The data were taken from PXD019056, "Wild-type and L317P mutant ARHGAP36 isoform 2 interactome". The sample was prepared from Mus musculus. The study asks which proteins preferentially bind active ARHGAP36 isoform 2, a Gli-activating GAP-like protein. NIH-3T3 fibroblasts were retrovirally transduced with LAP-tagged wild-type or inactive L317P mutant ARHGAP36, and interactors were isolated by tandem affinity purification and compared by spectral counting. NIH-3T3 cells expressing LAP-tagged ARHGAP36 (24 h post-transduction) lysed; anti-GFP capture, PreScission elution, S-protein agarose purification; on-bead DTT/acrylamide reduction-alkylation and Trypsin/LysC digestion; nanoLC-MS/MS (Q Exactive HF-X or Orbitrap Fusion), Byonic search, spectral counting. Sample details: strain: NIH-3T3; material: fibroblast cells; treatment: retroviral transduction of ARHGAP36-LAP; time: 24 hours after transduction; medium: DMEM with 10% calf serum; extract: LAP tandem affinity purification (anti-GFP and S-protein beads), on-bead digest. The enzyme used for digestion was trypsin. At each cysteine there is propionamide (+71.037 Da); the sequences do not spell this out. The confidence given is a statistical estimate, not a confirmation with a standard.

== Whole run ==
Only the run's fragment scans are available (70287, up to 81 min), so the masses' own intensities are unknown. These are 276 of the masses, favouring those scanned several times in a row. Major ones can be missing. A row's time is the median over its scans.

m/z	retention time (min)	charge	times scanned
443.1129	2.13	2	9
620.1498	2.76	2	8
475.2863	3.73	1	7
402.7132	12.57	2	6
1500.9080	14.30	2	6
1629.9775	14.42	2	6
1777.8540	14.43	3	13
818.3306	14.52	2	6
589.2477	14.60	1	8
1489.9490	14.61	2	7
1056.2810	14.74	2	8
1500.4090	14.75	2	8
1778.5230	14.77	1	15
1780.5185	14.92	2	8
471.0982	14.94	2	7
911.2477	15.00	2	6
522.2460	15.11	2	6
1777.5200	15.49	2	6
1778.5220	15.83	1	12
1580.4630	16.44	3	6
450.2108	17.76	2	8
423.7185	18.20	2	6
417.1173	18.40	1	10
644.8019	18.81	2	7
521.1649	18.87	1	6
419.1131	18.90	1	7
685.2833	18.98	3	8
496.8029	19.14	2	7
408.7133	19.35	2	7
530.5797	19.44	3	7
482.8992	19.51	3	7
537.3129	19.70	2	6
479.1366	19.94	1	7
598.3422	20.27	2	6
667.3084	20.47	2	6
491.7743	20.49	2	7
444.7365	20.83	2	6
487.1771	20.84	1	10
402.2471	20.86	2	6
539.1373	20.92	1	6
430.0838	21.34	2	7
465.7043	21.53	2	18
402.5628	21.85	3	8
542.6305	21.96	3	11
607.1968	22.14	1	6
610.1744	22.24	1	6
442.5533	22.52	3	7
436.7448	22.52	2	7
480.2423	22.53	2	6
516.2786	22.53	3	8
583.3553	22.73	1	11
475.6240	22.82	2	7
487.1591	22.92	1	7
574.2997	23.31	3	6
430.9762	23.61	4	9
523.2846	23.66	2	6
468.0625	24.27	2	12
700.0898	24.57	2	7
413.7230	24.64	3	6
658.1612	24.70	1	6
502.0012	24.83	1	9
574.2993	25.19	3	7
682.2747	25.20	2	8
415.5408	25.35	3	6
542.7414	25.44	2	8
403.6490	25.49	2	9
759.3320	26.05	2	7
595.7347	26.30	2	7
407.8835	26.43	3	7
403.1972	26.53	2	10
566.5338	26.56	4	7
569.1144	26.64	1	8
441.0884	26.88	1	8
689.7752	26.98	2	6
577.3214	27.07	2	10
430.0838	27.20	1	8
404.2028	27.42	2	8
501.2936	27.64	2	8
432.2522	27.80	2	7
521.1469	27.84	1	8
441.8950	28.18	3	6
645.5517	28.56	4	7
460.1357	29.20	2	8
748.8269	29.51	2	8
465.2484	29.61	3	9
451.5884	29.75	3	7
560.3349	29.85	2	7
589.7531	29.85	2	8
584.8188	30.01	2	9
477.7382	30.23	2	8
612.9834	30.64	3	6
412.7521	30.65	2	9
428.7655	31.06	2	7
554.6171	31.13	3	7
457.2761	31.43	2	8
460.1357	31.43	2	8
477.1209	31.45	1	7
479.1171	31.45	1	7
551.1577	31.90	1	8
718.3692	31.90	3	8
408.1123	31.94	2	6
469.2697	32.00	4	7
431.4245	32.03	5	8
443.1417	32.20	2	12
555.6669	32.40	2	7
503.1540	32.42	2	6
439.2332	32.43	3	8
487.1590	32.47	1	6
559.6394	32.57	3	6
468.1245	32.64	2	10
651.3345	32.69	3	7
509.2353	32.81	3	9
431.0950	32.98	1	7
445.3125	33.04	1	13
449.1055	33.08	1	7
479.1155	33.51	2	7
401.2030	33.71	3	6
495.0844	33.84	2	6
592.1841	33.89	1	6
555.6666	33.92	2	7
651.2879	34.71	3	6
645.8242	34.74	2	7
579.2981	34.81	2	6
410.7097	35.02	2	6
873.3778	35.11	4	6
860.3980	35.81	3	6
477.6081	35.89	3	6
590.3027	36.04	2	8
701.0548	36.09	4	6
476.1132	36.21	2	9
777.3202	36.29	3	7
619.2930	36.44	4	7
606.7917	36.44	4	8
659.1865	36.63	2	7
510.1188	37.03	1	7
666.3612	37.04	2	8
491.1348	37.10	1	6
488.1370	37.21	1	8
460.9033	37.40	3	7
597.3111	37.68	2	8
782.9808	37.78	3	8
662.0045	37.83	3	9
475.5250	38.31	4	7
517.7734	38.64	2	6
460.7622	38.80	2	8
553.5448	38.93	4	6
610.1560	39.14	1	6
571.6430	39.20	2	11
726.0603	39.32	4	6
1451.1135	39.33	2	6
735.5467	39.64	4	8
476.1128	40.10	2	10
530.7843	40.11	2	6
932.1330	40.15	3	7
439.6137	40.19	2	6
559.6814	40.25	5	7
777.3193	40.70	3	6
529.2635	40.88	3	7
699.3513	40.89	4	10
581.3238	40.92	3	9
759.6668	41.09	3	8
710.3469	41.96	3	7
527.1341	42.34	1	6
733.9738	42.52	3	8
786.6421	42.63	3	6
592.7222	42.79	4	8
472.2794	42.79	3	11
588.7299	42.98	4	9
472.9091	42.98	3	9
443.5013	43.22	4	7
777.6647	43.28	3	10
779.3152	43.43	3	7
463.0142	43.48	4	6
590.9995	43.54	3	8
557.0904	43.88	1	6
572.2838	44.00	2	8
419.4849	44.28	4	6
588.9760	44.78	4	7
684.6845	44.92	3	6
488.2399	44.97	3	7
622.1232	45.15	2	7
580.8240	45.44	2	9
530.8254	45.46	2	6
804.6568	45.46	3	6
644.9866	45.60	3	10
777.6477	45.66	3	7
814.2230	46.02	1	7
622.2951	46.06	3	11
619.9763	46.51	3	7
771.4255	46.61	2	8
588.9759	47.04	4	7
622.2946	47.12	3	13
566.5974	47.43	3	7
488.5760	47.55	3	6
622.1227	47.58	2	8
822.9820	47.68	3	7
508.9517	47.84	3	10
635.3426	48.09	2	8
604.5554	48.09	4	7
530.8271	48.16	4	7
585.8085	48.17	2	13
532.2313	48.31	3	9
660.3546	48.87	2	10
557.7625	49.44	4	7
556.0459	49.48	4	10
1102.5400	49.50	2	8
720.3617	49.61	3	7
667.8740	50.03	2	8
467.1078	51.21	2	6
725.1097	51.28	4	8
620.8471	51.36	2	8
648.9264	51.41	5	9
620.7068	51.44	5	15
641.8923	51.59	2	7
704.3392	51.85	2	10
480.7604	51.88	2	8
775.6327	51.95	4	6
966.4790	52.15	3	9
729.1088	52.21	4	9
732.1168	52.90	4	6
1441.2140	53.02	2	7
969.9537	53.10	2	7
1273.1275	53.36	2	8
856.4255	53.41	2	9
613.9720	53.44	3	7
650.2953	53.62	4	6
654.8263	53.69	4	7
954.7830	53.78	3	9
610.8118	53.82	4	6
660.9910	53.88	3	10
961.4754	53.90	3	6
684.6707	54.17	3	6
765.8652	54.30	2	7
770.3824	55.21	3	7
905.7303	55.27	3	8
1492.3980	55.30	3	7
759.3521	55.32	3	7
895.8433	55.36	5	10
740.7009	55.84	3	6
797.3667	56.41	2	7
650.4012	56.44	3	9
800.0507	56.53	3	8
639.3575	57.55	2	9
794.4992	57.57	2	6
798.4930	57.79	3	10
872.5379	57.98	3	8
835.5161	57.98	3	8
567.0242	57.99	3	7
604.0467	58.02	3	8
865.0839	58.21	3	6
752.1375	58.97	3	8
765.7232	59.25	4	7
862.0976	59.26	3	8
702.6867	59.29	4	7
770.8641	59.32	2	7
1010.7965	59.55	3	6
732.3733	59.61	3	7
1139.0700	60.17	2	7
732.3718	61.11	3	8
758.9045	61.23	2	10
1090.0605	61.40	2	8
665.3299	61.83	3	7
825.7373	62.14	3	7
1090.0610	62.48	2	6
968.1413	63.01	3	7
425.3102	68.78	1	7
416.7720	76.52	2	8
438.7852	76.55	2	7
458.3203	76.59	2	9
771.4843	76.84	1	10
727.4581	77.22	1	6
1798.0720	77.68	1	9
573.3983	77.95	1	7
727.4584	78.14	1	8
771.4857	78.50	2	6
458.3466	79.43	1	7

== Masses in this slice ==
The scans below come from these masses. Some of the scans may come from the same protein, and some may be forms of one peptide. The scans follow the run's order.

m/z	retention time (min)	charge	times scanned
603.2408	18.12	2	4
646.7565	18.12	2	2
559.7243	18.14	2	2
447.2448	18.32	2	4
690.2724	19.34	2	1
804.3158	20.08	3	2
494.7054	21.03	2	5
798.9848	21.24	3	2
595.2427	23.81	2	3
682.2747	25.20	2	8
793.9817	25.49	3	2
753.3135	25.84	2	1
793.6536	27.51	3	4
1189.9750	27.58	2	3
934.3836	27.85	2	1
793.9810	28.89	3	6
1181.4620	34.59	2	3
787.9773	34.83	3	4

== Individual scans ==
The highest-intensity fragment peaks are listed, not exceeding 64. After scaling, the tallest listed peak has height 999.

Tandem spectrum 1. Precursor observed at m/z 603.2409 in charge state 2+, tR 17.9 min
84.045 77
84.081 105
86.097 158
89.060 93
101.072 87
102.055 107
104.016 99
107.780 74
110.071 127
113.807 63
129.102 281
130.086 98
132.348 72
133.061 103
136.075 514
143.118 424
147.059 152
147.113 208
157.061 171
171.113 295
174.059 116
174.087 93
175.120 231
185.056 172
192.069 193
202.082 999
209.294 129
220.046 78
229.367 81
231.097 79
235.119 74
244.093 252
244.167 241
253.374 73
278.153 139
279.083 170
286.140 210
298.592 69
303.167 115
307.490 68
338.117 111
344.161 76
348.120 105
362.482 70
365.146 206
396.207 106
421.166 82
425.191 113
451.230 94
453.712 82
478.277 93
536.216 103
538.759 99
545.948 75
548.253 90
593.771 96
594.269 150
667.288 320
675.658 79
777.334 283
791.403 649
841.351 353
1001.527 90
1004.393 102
Leading candidate: SNYCNQM[+15.9949]MK
Chance of being right: 95%
Peaks accounted for: 202.082 b(2), 136.075 imm. Y, 667.288 y(5), 777.334 y(6)-CH4SO, 129.102 y(1)-H2O, 147.113 y(1), 365.146 b(3), 185.056 b(2)-NH3, 278.153 y(2), 425.191 y(3), 84.081 imm. K-NH3, 348.120 b(3)-NH3, 536.216 y(4)-NH3, 1004.393 y(7), 130.086 y(1)-NH3, 174.087 a(2), 101.072 imm. Q, 421.166 y(6)^2+, 84.045 imm. Q-NH3

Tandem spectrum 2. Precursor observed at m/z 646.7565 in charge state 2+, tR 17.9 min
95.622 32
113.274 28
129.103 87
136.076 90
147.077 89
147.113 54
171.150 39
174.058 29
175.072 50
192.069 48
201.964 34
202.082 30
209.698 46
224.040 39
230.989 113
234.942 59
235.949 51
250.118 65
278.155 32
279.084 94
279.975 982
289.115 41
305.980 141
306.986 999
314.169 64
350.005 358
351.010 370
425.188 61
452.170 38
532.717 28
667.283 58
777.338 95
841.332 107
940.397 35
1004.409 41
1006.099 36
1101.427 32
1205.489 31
Against scan 1, the neutral mass is about 87.03 Da heavier. Shared peaks include scan 1's y(1), y(2), y(3), y(5) and y(7). Shifted by that mass: scan 1's b(2) to 289.115 (b(3) here), b(3) to 452.170 (b(4) here).
Leading candidate: SSNYCNQM[+15.9949]MK
Chance of being right: 90%
Close rivals: SSNYCNQMM[+15.9949]K (confidence 5%)
Same sequence; the site is what is uncertain.
Peaks accounted for, assuming the first: 841.332 y(6), 777.338 y(6)-CH4SO, 136.076 imm. Y, 147.077 a(2), 129.103 y(1)-H2O, 425.188 y(3), 667.283 y(5), 147.113 y(1), 175.072 b(2), 289.115 b(3), 1004.409 y(7), 452.170 b(4), 940.397 y(7)-CH4SO, 278.155 y(2), 1101.427 y(8)-NH3, 1205.489 y(9)

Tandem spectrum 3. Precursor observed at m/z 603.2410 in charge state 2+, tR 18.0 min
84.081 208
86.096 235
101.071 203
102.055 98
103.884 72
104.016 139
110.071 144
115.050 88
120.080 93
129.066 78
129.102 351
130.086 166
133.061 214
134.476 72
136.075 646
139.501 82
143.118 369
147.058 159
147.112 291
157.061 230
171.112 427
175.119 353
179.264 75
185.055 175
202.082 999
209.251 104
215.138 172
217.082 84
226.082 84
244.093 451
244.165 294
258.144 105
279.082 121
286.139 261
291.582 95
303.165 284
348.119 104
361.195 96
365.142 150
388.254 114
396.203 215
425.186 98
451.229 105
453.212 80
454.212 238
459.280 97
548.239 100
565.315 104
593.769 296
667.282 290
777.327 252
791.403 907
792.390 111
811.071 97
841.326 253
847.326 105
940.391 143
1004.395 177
Leading candidate: SNYCNQMM[+15.9949]K
Chance of being right: 50%
Close rivals: SNYCNQM[+15.9949]MK (confidence 50%)
Same sequence; the site is what is uncertain.
Peaks accounted for, assuming the first: 202.082 b(2), 136.075 imm. Y, 129.102 y(1)-H2O, 147.112 y(1), 667.282 y(5), 841.326 y(6), 84.081 imm. K-NH3, 101.071 imm. Q, 1004.395 y(7), 185.055 b(2)-NH3, 130.086 y(1)-NH3, 365.142 b(3), 940.391 y(7)-CH4SO, 348.119 b(3)-NH3, 425.186 y(3)

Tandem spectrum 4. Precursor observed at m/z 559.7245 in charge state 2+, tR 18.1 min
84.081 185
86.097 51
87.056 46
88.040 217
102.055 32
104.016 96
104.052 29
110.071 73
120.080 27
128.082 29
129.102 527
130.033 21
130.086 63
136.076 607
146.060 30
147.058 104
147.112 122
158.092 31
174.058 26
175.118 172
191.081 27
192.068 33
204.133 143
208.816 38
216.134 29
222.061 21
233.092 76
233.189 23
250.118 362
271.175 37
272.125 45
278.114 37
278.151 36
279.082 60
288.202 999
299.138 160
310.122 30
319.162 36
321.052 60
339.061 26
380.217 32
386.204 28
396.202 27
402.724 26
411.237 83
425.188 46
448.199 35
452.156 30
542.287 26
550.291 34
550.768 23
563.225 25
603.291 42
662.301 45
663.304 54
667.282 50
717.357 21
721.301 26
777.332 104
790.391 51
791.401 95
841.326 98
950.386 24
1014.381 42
Against scan 1, this peptide measures about 87.03 Da lighter. Shared peaks include that scan's y(1), y(2), y(3) and y(5). Moved by the same mass: that scan's b(3) to 278.114 (b(2) here).
Leading candidate: NYCNQM[+15.9949]MK
Chance of being right: 60%
Close rivals: another sequence or form (confidence 40%)
Peaks accounted for: 136.076 imm. Y, 129.102 y(1)-H2O, 250.118 a(2), 84.081 imm. K-NH3, 147.112 y(1), 777.332 y(6)-CH4SO, 841.326 y(6), 130.086 y(1)-NH3, 667.282 y(5), 425.188 y(3), 87.056 a(1), 603.291 y(5)-CH4SO, 278.114 b(2), 278.151 y(2), 452.156 b(3), 104.052 imm. M

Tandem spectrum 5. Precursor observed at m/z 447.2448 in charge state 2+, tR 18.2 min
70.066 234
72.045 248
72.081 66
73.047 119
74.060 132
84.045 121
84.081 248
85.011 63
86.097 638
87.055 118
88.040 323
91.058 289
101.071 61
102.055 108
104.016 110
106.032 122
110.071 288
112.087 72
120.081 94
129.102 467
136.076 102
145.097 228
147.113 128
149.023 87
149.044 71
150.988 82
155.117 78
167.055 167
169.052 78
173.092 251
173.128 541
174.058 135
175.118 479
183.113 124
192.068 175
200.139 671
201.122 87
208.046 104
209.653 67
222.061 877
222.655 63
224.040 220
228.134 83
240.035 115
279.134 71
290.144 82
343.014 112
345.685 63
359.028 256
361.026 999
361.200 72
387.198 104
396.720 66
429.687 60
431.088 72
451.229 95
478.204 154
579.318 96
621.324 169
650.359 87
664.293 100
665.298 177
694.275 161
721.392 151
Leading candidate: TAAAKFER
Chance of being right: 90%
Peaks accounted for: 175.118 y(1), 173.092 b(2), 84.081 imm. K-NH3, 145.097 a(2), 721.392 y(6), 74.060 a(1), 84.045 imm. E-H2O, 102.055 imm. E, 579.318 y(4), 451.229 y(3), 120.081 imm. F, 650.359 y(5), 361.200 y(6)^2+, 112.087 imm. R-NH3, 396.720 y(7)^2+

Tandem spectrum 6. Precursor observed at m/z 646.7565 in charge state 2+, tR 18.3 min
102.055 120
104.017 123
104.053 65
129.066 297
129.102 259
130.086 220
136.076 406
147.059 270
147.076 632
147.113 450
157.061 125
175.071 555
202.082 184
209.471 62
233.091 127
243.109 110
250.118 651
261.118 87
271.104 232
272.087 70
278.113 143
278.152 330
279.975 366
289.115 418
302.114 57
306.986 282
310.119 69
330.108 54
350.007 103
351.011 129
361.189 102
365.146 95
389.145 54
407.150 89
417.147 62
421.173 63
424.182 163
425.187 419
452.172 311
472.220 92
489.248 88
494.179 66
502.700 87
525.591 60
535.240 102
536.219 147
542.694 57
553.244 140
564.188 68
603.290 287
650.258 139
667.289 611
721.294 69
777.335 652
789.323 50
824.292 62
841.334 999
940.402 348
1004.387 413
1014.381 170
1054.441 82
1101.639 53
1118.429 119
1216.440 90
The same precursor as scan 2 and at about the same time. Shared peaks include scan 2's b(3), b(4), y(1), y(2), y(3), y(5), y(6) and y(7).
Leading candidate: SSNYCNQM[+15.9949]MK
Chance of being right: 90%
Close rivals: SSNYCNQMM[+15.9949]K (confidence 5%)
Same sequence; the site is what is uncertain.
Peaks accounted for, assuming the first: 841.334 y(6), 777.335 y(6)-CH4SO, 250.118 internal NY-CO, 147.076 a(2), 667.289 y(5), 175.071 b(2), 147.113 y(1), 425.187 y(3), 289.115 b(3), 1004.387 y(7), 136.076 imm. Y, 940.402 y(7)-CH4SO, 278.152 y(2), 452.172 b(4), 603.290 y(5)-CH4SO, 129.102 y(1)-H2O, 271.104 b(3)-H2O, 130.086 y(1)-NH3, 202.082 internal SN, 424.182 a(4), 536.219 y(4)-NH3, 278.113 internal NY, 553.244 y(4), 650.258 y(5)-NH3, 157.061 b(2)-H2O, 1118.429 y(8), 243.109 internal NQ, 361.189 y(3)-CH4SO, 365.146 internal SNY, 489.248 y(4)-CH4SO, 261.118 a(3), 502.700 y(7)^2+, 1054.441 y(8)-CH4SO, 272.087 b(3)-NH3, 564.188 internal CNQM[+15.9949], 104.053 imm. M, 421.173 y(6)^2+

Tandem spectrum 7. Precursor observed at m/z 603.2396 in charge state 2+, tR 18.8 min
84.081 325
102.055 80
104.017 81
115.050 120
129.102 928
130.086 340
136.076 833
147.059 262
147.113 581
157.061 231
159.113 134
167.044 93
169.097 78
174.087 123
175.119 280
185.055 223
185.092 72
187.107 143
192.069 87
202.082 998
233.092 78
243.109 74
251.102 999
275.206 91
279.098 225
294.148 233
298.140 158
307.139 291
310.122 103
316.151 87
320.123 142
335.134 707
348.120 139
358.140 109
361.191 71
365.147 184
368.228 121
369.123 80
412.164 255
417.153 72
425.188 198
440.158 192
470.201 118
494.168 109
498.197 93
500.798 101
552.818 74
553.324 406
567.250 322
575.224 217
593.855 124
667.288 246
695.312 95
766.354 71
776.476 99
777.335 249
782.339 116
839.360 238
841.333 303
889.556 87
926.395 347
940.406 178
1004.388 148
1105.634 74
The same precursor as scan 1. A modification may sit on another residue here, which would move the fragments between the two sites. The peaks in common include scan 1's b(2), b(3), y(1), y(3) and y(5).
Leading candidate: SNYCNQMM[+15.9949]K
Chance of being right: 95%
Peaks accounted for: 202.082 b(2), 129.102 y(1)-H2O, 136.076 imm. Y, 147.113 y(1), 130.086 y(1)-NH3, 84.081 imm. K-NH3, 841.333 y(6), 777.335 y(6)-CH4SO, 667.288 y(5), 294.148 y(2), 185.055 b(2)-NH3, 425.188 y(3), 365.147 b(3), 940.406 y(7)-CH4SO, 348.120 b(3)-NH3, 174.087 a(2), 417.153 internal CNQ, 361.191 y(3)-CH4SO

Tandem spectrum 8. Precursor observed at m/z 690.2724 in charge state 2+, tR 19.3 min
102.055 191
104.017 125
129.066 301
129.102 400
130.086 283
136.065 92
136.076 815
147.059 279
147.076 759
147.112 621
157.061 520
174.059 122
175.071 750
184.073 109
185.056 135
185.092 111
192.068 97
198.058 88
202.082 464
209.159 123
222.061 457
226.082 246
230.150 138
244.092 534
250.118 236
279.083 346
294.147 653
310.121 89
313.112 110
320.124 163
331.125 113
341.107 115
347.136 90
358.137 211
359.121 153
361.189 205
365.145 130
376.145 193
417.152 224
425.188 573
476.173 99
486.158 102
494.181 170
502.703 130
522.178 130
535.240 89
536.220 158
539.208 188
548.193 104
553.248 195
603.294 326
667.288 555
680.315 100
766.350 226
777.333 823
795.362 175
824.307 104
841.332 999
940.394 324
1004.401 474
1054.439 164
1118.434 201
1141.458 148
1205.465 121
Compared with scan 2, the neutral mass is about 87.03 Da heavier. The peaks in common include that scan's b(2), y(1), y(3), y(5), y(6), y(7) and y(9). Moved by the same mass: scan 2's b(3) to 376.145 (b(4) here), b(4) to 539.208 (b(5) here).
Leading candidate: SSSNYCNQMM[+15.9949]K
Chance of being right: 95%
Peaks accounted for: 841.332 y(6), 777.333 y(6)-CH4SO, 136.076 imm. Y, 147.076 a(2), 175.071 b(2), 294.147 y(2), 147.112 y(1), 425.188 y(3), 667.288 y(5), 244.092 b(3)-H2O, 157.061 b(2)-H2O, 1004.401 y(7), 202.082 internal SN, 129.102 y(1)-H2O, 279.083 internal MM[+15.9949], 603.294 y(5)-CH4SO, 940.394 y(7)-CH4SO, 130.086 y(1)-NH3, 417.152 internal CNQ, 358.137 b(4)-H2O, 361.189 y(3)-CH4SO, 1118.434 y(8), 553.248 y(4), 376.145 b(4), 539.208 b(5), 1054.439 y(8)-CH4SO, 536.220 y(4)-NH3, 359.121 b(4)-NH3, 230.150 y(2)-CH4SO, 365.145 internal SNY, 522.178 b(5)-NH3, 502.703 y(7)^2+, 1205.465 y(9), 184.073 internal SN-H2O, 824.307 y(6)-NH3, 548.193 internal CNQM, 347.136 internal SNY-H2O

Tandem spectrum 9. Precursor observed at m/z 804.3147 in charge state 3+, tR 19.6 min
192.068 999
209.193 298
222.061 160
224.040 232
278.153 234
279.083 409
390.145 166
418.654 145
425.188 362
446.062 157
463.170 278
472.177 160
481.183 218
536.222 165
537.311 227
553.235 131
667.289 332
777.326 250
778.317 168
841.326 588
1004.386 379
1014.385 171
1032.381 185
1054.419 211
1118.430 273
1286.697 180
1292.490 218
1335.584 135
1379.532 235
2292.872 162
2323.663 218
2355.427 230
Against scan 8, the neutral mass is about 1031.39 Da heavier. Shared peaks include that scan's y(3), y(4), y(5), y(6), y(7) and y(8).
Leading candidate: QHM[+15.9949]DSSTSAASSSNYCNQM[+15.9949]MK
Chance of being right: 60%
Close rivals: QHM[+15.9949]DSSTSAASSSNYCNQMM[+15.9949]K (confidence 25%)
Same sequence; the site is what is uncertain.
Peaks accounted for, assuming the first: 841.326 y(6), 279.083 internal M[+15.9949]M, 1004.386 y(7), 425.188 y(3), 667.289 y(5), 1118.430 y(8), 777.326 y(6)-CH4SO, 1379.532 y(11), 278.153 y(2), 481.183 b(9)^2+, 1292.490 y(10), 1032.381 b(10), 1014.385 b(10)-H2O, 536.222 y(4)-NH3, 472.177 b(9)-H2O^2+, 553.235 y(4)

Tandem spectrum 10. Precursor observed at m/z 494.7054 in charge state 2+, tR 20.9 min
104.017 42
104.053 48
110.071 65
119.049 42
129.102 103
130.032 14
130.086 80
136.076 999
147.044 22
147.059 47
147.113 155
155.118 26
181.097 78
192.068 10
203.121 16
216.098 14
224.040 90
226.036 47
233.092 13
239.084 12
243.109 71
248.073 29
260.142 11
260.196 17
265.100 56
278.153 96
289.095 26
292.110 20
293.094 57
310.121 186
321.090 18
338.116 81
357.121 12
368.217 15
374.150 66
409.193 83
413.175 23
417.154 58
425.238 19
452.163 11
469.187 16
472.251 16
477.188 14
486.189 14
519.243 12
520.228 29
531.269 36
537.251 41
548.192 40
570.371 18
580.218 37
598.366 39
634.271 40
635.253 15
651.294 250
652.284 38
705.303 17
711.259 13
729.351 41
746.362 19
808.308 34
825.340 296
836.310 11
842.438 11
Leading candidate: YCNQMMK
Chance of being right: 99%
Peaks accounted for: 136.076 imm. Y, 825.340 y(6), 651.294 y(5), 310.121 a(2), 147.113 y(1), 129.102 y(1)-H2O, 278.153 y(2), 409.193 y(3), 338.116 b(2), 130.086 y(1)-NH3, 243.109 internal NQ, 374.150 internal NQM, 417.154 internal CNQ, 104.053 imm. M, 537.251 y(4), 548.192 internal CNQM, 634.271 y(5)-NH3, 580.218 b(4), 808.308 y(6)-NH3, 520.228 y(4)-NH3, 289.095 internal CN, 413.175 y(6)^2+, 486.189 precursor-NH3^2+, 711.259 b(5), 519.243 y(4)-H2O, 452.163 b(3), 260.142 y(2)-H2O

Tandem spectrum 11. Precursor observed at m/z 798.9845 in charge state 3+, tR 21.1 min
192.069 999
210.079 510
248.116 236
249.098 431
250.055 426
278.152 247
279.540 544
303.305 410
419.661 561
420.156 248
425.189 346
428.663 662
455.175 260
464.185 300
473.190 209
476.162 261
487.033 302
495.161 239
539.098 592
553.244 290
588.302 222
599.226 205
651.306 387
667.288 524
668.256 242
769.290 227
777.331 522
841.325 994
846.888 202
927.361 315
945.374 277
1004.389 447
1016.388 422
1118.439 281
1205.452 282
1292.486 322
Relative to scan 8, the neutral mass is about 1015.40 Da heavier. The peaks in common include scan 8's y(3), y(4), y(5), y(6), y(7), y(8) and y(9).
Leading candidate: QHMDSSTSAASSSNYCNQM[+15.9949]MK
Chance of being right: 90%
Close rivals: QHMDSSTSAASSSNYCNQMM[+15.9949]K (confidence 10%)
Same sequence; the site is what is uncertain.
Peaks accounted for, assuming the first: 841.325 y(6), 428.663 b(8)-H2O^2+, 667.288 y(5), 777.331 y(6)-CH4SO, 1004.389 y(7), 249.098 b(2)-NH3, 425.189 y(3), 1292.486 y(10), 927.361 b(9)-H2O, 464.185 b(9)-H2O^2+, 553.244 y(4), 1205.452 y(9), 1118.439 y(8), 945.374 b(9), 278.152 y(2), 668.256 b(6)-H2O, 495.161 b(4)-NH3, 248.116 b(2)-H2O, 769.290 b(7)-H2O, 473.190 b(9)^2+, 599.226 b(5)

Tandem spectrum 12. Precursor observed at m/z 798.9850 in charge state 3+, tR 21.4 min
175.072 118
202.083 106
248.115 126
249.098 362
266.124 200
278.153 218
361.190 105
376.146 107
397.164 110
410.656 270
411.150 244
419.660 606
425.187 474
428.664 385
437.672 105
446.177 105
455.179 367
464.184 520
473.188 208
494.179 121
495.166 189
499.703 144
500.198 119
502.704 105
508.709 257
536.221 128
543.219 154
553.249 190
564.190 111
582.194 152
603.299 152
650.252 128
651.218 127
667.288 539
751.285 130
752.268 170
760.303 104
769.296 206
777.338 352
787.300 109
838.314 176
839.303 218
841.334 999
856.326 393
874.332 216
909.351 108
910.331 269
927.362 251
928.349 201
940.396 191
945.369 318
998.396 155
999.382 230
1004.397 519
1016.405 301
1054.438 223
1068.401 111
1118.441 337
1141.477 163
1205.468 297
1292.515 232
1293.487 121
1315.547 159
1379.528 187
The same precursor as scan 11 and at about the same time. The peaks in common include that scan's y(2), y(3), y(4), y(5), y(6), y(7), y(8) and y(9).
Leading candidate: QHMDSSTSAASSSNYCNQM[+15.9949]MK
Chance of being right: 85%
Close rivals: QHMDSSTSAASSSNYCNQMM[+15.9949]K (confidence 15%)
Same sequence; the site is what is uncertain.
Peaks accounted for, assuming the first: 841.334 y(6), 667.288 y(5), 464.184 b(9)-H2O^2+, 1004.397 y(7), 425.187 y(3), 856.326 b(8)-H2O, 428.664 b(8)-H2O^2+, 249.098 b(2)-NH3, 777.338 y(6)-CH4SO, 1118.441 y(8), 945.369 b(9), 1016.405 b(10), 1205.468 y(9), 508.709 b(10)^2+, 927.362 b(9)-H2O, 1292.515 y(10), 999.382 b(10)-NH3, 1054.438 y(8)-CH4SO, 278.153 y(2), 874.332 b(8), 473.188 b(9)^2+, 769.296 b(7)-H2O, 928.349 b(9)-NH3, 266.124 b(2), 940.396 y(7)-CH4SO, 553.249 y(4), 495.166 b(4)-NH3, 1379.528 y(11), 1141.477 y(9)-CH4SO, 998.396 b(10)-H2O, 543.219 b(11)-H2O^2+, 582.194 b(5)-NH3, 499.703 b(10)-H2O^2+, 536.221 y(4)-NH3, 248.115 b(2)-H2O, 494.179 b(4)-H2O, 500.198 b(10)-NH3^2+, 175.072 internal SS, 564.190 internal CNQM[+15.9949], 397.164 b(3), 787.300 b(7), 376.146 internal SSSN, 202.083 internal SN, 437.672 b(8)^2+, 361.190 y(3)-CH4SO, 502.704 y(7)^2+

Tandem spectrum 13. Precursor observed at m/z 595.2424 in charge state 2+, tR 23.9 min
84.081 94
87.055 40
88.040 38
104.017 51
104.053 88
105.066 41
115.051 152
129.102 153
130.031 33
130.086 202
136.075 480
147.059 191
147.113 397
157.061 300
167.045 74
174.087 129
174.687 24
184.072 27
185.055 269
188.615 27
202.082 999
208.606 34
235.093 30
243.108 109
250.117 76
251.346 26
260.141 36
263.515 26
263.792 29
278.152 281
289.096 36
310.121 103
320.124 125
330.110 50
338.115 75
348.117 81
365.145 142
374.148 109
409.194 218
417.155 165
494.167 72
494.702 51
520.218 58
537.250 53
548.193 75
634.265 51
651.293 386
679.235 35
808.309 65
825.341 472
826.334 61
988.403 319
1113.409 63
Against scan 7, this peptide measures about 15.99 Da lighter. The peaks in common include scan 7's b(2), b(3) and y(1). Moved by the same mass: scan 7's y(2) to 278.152, y(3) to 409.194, y(5) to 651.293, y(6) to 825.341.
Leading candidate: SNYCNQMMK
Chance of being right: 99%
Peaks accounted for: 202.082 b(2), 136.075 imm. Y, 825.341 y(6), 147.113 y(1), 651.293 y(5), 988.403 y(7), 278.152 y(2), 185.055 b(2)-NH3, 409.194 y(3), 130.086 y(1)-NH3, 417.155 internal CNQ, 129.102 y(1)-H2O, 365.145 b(3), 174.087 a(2), 243.108 internal NQ, 374.148 internal NQM, 310.121 internal YC-CO, 84.081 imm. K-NH3, 104.053 imm. M, 348.117 b(3)-NH3, 338.115 internal YC, 548.193 internal CNQM, 808.309 y(6)-NH3, 537.250 y(4), 494.702 y(7)^2+, 634.265 y(5)-NH3, 87.055 imm. N, 260.141 y(2)-H2O, 289.096 internal CN, 184.072 b(2)-H2O

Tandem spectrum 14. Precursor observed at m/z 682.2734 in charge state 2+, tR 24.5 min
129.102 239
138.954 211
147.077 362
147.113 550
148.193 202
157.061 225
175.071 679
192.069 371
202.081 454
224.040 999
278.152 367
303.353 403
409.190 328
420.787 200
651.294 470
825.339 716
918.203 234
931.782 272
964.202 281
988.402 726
Relative to scan 8, the neutral mass is about 16.00 Da lighter. Recurring here: scan 8's b(2) and y(1). Moved by the same mass: that scan's y(2) to 278.152, y(3) to 409.190, y(5) to 651.294, y(6) to 825.339, y(7) to 988.402.
Leading candidate: SSSNYCNQMMK
Chance of being right: 99%
Peaks accounted for: 988.402 y(7), 825.339 y(6), 175.071 b(2), 147.113 y(1), 651.294 y(5), 202.081 internal SN, 278.152 y(2), 147.077 a(2), 409.190 y(3), 129.102 y(1)-H2O, 157.061 b(2)-H2O

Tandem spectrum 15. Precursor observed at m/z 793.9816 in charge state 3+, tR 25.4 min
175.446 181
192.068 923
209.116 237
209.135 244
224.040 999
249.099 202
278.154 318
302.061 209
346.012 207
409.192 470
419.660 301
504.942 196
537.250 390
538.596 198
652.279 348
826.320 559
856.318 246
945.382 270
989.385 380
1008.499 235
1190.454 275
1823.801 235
Compared with scan 11, the neutral mass is about 15.01 Da lighter. Shared peaks include scan 11's b(9) and y(2). Shifted by that mass: scan 11's y(5) to 652.279, y(6) to 826.320, y(7) to 989.385.
Leading candidate: QHMDSSTSAASSSNYCN[+0.9840]QMMK
Chance of being right: 70%
Close rivals: QHMDSSTSAASSSNYCNQ[+0.9840]MMK (confidence 15%)
Same sequence; the site is what is uncertain.
Peaks accounted for, assuming the first: 826.320 y(6), 409.192 y(3), 537.250 y(4), 989.385 y(7), 652.279 y(5), 278.154 y(2), 1190.454 b(12), 945.382 b(9), 856.318 b(8)-H2O, 249.099 b(2)-NH3

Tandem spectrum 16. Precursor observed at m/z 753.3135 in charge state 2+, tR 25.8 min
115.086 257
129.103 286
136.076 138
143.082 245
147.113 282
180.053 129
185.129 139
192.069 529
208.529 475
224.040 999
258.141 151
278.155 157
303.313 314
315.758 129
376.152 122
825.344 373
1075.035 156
Against scan 14, the neutral mass is about 142.08 Da heavier. The peaks in common include that scan's y(1), y(2) and y(6).
Leading candidate: AASSSNYCNQMMK
Chance of being right: 90%
Peaks accounted for: 825.344 y(6), 129.103 y(1)-H2O, 147.113 y(1), 115.086 a(2), 143.082 b(2), 278.155 y(2), 136.076 imm. Y

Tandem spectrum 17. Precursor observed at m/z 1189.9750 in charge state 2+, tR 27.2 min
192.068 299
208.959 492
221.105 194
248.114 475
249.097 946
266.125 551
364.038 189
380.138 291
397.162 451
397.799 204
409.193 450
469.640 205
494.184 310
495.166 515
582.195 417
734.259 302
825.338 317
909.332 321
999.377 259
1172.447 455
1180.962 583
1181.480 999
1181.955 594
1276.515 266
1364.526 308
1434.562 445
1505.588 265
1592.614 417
Relative to scan 11, the neutral mass is about 16.00 Da lighter. Shifted by that mass: that scan's y(3) to 409.193, y(6) to 825.338, y(10) to 1276.515.
Leading candidate: QHMDSSTSAASSSNYCNQMMK
Chance of being right: 90%
Peaks accounted for: 1181.480 precursor-NH3^2+, 249.097 b(2)-NH3, 1180.962 precursor-H2O^2+, 266.125 b(2), 495.166 b(4)-NH3, 248.114 b(2)-H2O, 1172.447 b(12)-H2O, 397.162 b(3), 409.193 y(3), 1434.562 y(12), 582.195 b(5)-NH3, 825.338 y(6), 494.184 b(4)-H2O, 380.138 b(3)-NH3, 1276.515 y(10), 999.377 b(10)-NH3

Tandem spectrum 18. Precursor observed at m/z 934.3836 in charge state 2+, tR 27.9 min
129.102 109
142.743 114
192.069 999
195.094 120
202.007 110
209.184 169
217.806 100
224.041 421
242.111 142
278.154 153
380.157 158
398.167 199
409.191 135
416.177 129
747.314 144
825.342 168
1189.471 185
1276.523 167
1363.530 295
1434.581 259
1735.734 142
Compared with scan 14, this peptide measures about 504.22 Da heavier. The peaks in common include that scan's y(2), y(3) and y(6).
Leading candidate: SSTSAASSSNYCNQMMK
Chance of being right: 90%
Peaks accounted for: 1363.530 y(11), 1434.581 y(12), 1189.471 y(9), 825.342 y(6), 1276.523 y(10), 278.154 y(2), 409.191 y(3), 416.177 b(5)-H2O, 129.102 y(1)-H2O

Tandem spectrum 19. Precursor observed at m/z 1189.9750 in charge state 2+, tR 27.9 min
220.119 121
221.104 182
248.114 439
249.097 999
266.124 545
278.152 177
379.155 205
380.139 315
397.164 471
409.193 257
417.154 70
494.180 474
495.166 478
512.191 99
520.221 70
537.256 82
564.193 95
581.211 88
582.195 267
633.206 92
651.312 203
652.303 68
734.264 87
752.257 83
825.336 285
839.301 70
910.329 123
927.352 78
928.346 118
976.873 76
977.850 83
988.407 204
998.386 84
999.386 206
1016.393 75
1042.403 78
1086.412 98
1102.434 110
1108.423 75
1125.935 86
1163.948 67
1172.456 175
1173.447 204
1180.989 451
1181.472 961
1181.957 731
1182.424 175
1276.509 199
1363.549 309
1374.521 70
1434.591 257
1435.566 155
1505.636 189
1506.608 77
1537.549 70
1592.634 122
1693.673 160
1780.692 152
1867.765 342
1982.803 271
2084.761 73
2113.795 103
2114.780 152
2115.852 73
The same precursor as scan 17. Shared peaks include that scan's b(2), b(3), y(3), y(6), y(10) and y(12).
Leading candidate: QHMDSSTSAASSSNYCNQMMK
Chance of being right: 99%
Peaks accounted for: 249.097 b(2)-NH3, 1181.472 precursor-NH3^2+, 266.124 b(2), 495.166 b(4)-NH3, 494.180 b(4)-H2O, 397.164 b(3), 1180.989 precursor-H2O^2+, 248.114 b(2)-H2O, 1867.765 y(17), 380.139 b(3)-NH3, 1363.549 y(11), 825.336 y(6), 1982.803 y(18), 582.195 b(5)-NH3, 409.193 y(3), 1434.591 y(12), 999.386 b(10)-NH3, 379.155 b(3)-H2O, 1173.447 b(12)-NH3, 988.407 y(7), 1276.509 y(10), 1505.636 y(13), 278.152 y(2), 1172.456 b(12)-H2O, 1693.673 y(15), 1592.634 y(14), 928.346 b(9)-NH3, 1102.434 y(8), 2113.795 y(19), 512.191 b(4), 1086.412 b(11)-NH3, 581.211 b(5)-H2O, 1125.935 y(20)^2+, 998.386 b(10)-H2O, 537.256 y(4), 927.352 b(9)-H2O, 1042.403 b(19)-H2O^2+, 976.873 b(18)-H2O^2+, 1108.423 b(20)-NH3^2+, 1016.393 b(10), 2084.761 b(19)-NH3, 417.154 internal CNQ, 1374.521 b(14)-NH3, 520.221 y(4)-NH3

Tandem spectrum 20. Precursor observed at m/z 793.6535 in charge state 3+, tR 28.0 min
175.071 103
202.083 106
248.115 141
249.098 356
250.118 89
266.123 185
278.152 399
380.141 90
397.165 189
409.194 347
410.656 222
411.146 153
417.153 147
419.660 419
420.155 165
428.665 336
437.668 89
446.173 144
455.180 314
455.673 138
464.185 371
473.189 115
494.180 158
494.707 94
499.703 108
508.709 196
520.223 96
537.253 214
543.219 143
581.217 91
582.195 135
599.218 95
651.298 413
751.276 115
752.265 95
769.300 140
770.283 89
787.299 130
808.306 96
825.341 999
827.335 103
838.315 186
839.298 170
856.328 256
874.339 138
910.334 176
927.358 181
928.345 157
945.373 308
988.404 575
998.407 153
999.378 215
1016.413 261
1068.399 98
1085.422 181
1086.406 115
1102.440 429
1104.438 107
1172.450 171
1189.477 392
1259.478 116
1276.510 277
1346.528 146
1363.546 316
Same neutral mass as scan 17, in a different charge state. Recurring here: scan 17's b(2), b(3), y(3), y(6) and y(10).
Leading candidate: QHMDSSTSAASSSNYCNQMMK
Chance of being right: 99%
Peaks accounted for: 825.341 y(6), 988.404 y(7), 1102.440 y(8), 651.298 y(5), 278.152 y(2), 1189.477 y(9), 464.185 b(9)-H2O^2+, 249.098 b(2)-NH3, 409.194 y(3), 428.665 b(8)-H2O^2+, 1363.546 y(11), 945.373 b(9), 1276.510 y(10), 1016.413 b(10), 856.328 b(8)-H2O, 999.378 b(10)-NH3, 537.253 y(4), 508.709 b(10)^2+, 397.165 b(3), 266.123 b(2), 927.358 b(9)-H2O, 1085.422 b(11)-H2O, 1172.450 b(12)-H2O, 494.180 b(4)-H2O, 928.345 b(9)-NH3, 998.407 b(10)-H2O, 417.153 internal CNQ, 1346.528 y(11)-NH3, 543.219 b(11)-H2O^2+, 248.115 b(2)-H2O, 769.300 b(7)-H2O, 874.339 b(8), 582.195 b(5)-NH3, 787.299 b(7), 1259.478 b(13)-H2O, 1086.406 b(11)-NH3, 473.189 b(9)^2+, 499.703 b(10)-H2O^2+, 202.083 internal SN, 175.071 internal SS, 808.306 y(6)-NH3, 520.223 y(4)-NH3, 599.218 b(5), 494.707 y(7)^2+, 581.217 b(5)-H2O, 380.141 b(3)-NH3, 770.283 b(7)-NH3, 437.668 b(8)^2+

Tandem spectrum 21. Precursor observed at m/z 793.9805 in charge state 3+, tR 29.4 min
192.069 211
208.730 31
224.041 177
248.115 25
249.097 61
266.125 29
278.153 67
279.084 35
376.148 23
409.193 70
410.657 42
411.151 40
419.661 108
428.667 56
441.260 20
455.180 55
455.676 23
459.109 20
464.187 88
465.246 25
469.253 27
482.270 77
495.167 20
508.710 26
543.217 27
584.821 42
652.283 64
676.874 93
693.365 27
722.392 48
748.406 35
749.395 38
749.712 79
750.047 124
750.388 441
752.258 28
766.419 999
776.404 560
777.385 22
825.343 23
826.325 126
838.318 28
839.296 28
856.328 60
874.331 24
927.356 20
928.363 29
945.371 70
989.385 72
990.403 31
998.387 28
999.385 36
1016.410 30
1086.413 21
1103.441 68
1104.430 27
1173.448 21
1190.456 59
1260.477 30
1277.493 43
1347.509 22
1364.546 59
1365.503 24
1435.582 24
Against scan 20, this peptide measures about 0.98 Da heavier. Recurring here: scan 20's b(2), b(8), b(9), b(10), b(10)^2+, y(2) and y(3). Moved by the same mass: scan 20's y(5) to 652.283, y(6) to 826.325, y(7) to 989.385, y(11) to 1364.546.
Leading candidate: QHMDSSTSAASSSNYCN[+0.9840]QMMK
Chance of being right: 55%
Close rivals: QHMDSSTSAASSSNYCNQ[+0.9840]MMK (confidence 45%)
Same sequence; the site is what is uncertain.
Peaks accounted for, assuming the first: 826.325 y(6), 464.187 b(9)-H2O^2+, 989.385 y(7), 945.371 b(9), 409.193 y(3), 1103.441 b(11), 278.153 y(2), 652.283 y(5), 249.097 b(2)-NH3, 856.328 b(8)-H2O, 1364.546 y(11), 1190.456 b(12), 428.667 b(8)-H2O^2+, 1277.493 b(13), 999.385 b(10)-NH3, 1016.410 b(10), 1260.477 b(13)-NH3, 266.125 b(2), 998.387 b(10)-H2O, 543.217 b(11)-H2O^2+, 508.710 b(10)^2+, 248.115 b(2)-H2O, 874.331 b(8), 1435.582 y(12), 376.148 internal SSSN, 1347.509 y(11)-NH3, 1173.448 b(12)-NH3, 1086.413 b(11)-NH3, 927.356 b(9)-H2O, 495.167 b(4)-NH3

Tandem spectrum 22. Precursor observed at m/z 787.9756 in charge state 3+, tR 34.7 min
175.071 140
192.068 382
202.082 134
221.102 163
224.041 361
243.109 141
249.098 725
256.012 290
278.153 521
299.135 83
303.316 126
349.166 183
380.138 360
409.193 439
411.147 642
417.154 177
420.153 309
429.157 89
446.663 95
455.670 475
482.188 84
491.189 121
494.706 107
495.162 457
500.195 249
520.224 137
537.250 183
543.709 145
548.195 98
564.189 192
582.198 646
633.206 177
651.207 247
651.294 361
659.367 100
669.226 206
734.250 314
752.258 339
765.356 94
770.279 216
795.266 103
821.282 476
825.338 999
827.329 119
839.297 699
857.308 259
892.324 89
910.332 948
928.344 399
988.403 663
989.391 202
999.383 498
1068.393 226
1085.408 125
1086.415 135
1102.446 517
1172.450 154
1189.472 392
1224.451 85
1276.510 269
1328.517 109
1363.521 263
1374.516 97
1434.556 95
Compared with scan 17, the neutral mass is about 17.03 Da lighter. Shared peaks include that scan's y(3), y(6) and y(10). Shifted by that mass: that scan's b(2) to 249.098, b(3) to 380.138.
Leading candidate: [-17.0265]-QHMDSSTSAASSSNYCNQMMK
Chance of being right: 99%
Peaks accounted for: 825.338 y(6), 910.332 b(9)-H2O, 249.098 b(2), 839.297 b(8)-H2O, 988.403 y(7), 582.198 b(5), 278.153 y(2), 1102.446 y(8), 999.383 b(10), 455.670 b(9)-H2O^2+, 495.162 b(4), 409.193 y(3), 928.344 b(9), 1189.472 y(9), 651.294 y(5), 380.138 b(3), 752.258 b(7)-H2O, 420.153 b(8)-H2O^2+, 1276.510 y(10), 857.308 b(8), 500.195 b(10)^2+, 1068.393 b(11)-H2O, 770.279 b(7), 669.226 b(6), 564.189 b(5)-H2O, 537.250 y(4), 417.154 internal CNQ, 221.102 a(2), 1172.450 y(9)-NH3, 543.709 b(11)^2+, 243.109 internal NQ, 175.071 internal SS, 520.224 y(4)-NH3, 1086.415 b(11), 202.082 internal SN, 1085.408 y(8)-NH3, 491.189 b(10)-H2O^2+, 494.706 y(7)^2+, 548.195 internal CNQM, 1374.516 b(14), 429.157 b(8)^2+

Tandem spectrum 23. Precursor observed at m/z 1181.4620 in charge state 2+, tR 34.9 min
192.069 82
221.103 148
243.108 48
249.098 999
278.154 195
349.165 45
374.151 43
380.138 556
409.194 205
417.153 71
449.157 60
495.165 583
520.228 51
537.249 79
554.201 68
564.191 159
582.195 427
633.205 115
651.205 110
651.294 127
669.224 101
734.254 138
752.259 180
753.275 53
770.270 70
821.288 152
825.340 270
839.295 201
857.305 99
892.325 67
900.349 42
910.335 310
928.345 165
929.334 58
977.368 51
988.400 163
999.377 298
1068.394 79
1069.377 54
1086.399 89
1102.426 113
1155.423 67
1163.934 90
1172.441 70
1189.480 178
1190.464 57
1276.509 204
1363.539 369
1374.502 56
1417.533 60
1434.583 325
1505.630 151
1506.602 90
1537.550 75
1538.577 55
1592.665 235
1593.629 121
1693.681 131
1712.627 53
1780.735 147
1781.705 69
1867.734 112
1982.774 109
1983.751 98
The same neutral mass as scan 22, at another charge and at about the same time. Recurring here: that scan's y(3), y(4), y(5), y(6), y(7), y(8), y(9) and y(10).
Leading candidate: [-17.0265]-QHMDSSTSAASSSNYCNQMMK
Chance of being right: 99%
Peaks accounted for: 249.098 b(2), 495.165 b(4), 380.138 b(3), 582.195 b(5), 1363.539 y(11), 1434.583 y(12), 910.335 b(9)-H2O, 999.377 b(10), 825.340 y(6), 1592.665 y(14), 409.194 y(3), 1276.509 y(10), 839.295 b(8)-H2O, 278.154 y(2), 752.259 b(7)-H2O, 1189.480 y(9), 928.345 b(9), 988.400 y(7), 564.191 b(5)-H2O, 1505.630 y(13), 221.103 a(2), 1780.735 y(16), 1693.681 y(15), 651.294 y(5), 1102.426 y(8), 1867.734 y(17), 1982.774 y(18), 669.224 b(6), 857.305 b(8), 1086.399 b(11), 1068.394 b(11)-H2O, 537.249 y(4), 417.153 internal CNQ, 1172.441 precursor-H2O^2+, 770.270 b(7), 554.201 a(5), 1155.423 b(12)-H2O, 1417.533 y(12)-NH3, 1374.502 b(14), 1069.377 b(11)-NH3, 520.228 y(4)-NH3, 977.368 b(18)^2+, 243.108 internal NQ, 900.349 a(9)

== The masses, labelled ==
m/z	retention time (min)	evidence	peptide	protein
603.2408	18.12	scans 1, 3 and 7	SNYCNQMM[+15.9949]K	RNASE1 of Bos taurus, a contaminant
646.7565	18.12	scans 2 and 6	SSNYCNQM[+15.9949]MK (site uncertain)	RNASE1 of Bos taurus, a contaminant
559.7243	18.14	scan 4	NYCNQM[+15.9949]MK (uncertain)	RNASE1 of Bos taurus, a contaminant, if the peptide is right
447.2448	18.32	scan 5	TAAAKFER	RNASE1 of Bos taurus, a contaminant
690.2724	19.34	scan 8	SSSNYCNQMM[+15.9949]K	RNASE1 of Bos taurus, a contaminant
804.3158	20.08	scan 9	QHM[+15.9949]DSSTSAASSSNYCNQM[+15.9949]MK (site uncertain)	RNASE1 of Bos taurus, a contaminant
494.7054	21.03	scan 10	YCNQMMK	RNASE1 of Bos taurus, a contaminant
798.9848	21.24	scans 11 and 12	QHMDSSTSAASSSNYCNQM[+15.9949]MK (site uncertain)	RNASE1 of Bos taurus, a contaminant
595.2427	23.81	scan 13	SNYCNQMMK	RNASE1 of Bos taurus, a contaminant
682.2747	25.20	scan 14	SSSNYCNQMMK	RNASE1 of Bos taurus, a contaminant
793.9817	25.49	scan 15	QHMDSSTSAASSSNYCN[+0.9840]QMMK (site uncertain)	RNASE1 of Bos taurus, a contaminant
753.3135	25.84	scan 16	AASSSNYCNQMMK	RNASE1 of Bos taurus, a contaminant
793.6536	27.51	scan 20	QHMDSSTSAASSSNYCNQMMK	RNASE1 of Bos taurus, a contaminant
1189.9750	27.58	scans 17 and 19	QHMDSSTSAASSSNYCNQMMK	RNASE1 of Bos taurus, a contaminant
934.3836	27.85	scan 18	SSTSAASSSNYCNQMMK	RNASE1 of Bos taurus, a contaminant
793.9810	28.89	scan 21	QHMDSSTSAASSSNYCN[+0.9840]QMMK (site uncertain)	RNASE1 of Bos taurus, a contaminant
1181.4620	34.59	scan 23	[-17.0265]-QHMDSSTSAASSSNYCNQMMK	RNASE1 of Bos taurus, a contaminant
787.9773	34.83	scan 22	[-17.0265]-QHMDSSTSAASSSNYCNQMMK	RNASE1 of Bos taurus, a contaminant

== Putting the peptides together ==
- Scans 1, 2, 3, 5, 6, 7, 8, 9, 10, 11, 12, 13, 14, 15, 16, 17, 18, 19, 20, 21, 22 and 23: 8 peptides of Ribonuclease pancreatic (RNASE1, P61823, Bos taurus), a common contaminant. These scans cover residues 29-57 of its 150 residues. Scan 4 may belong here too.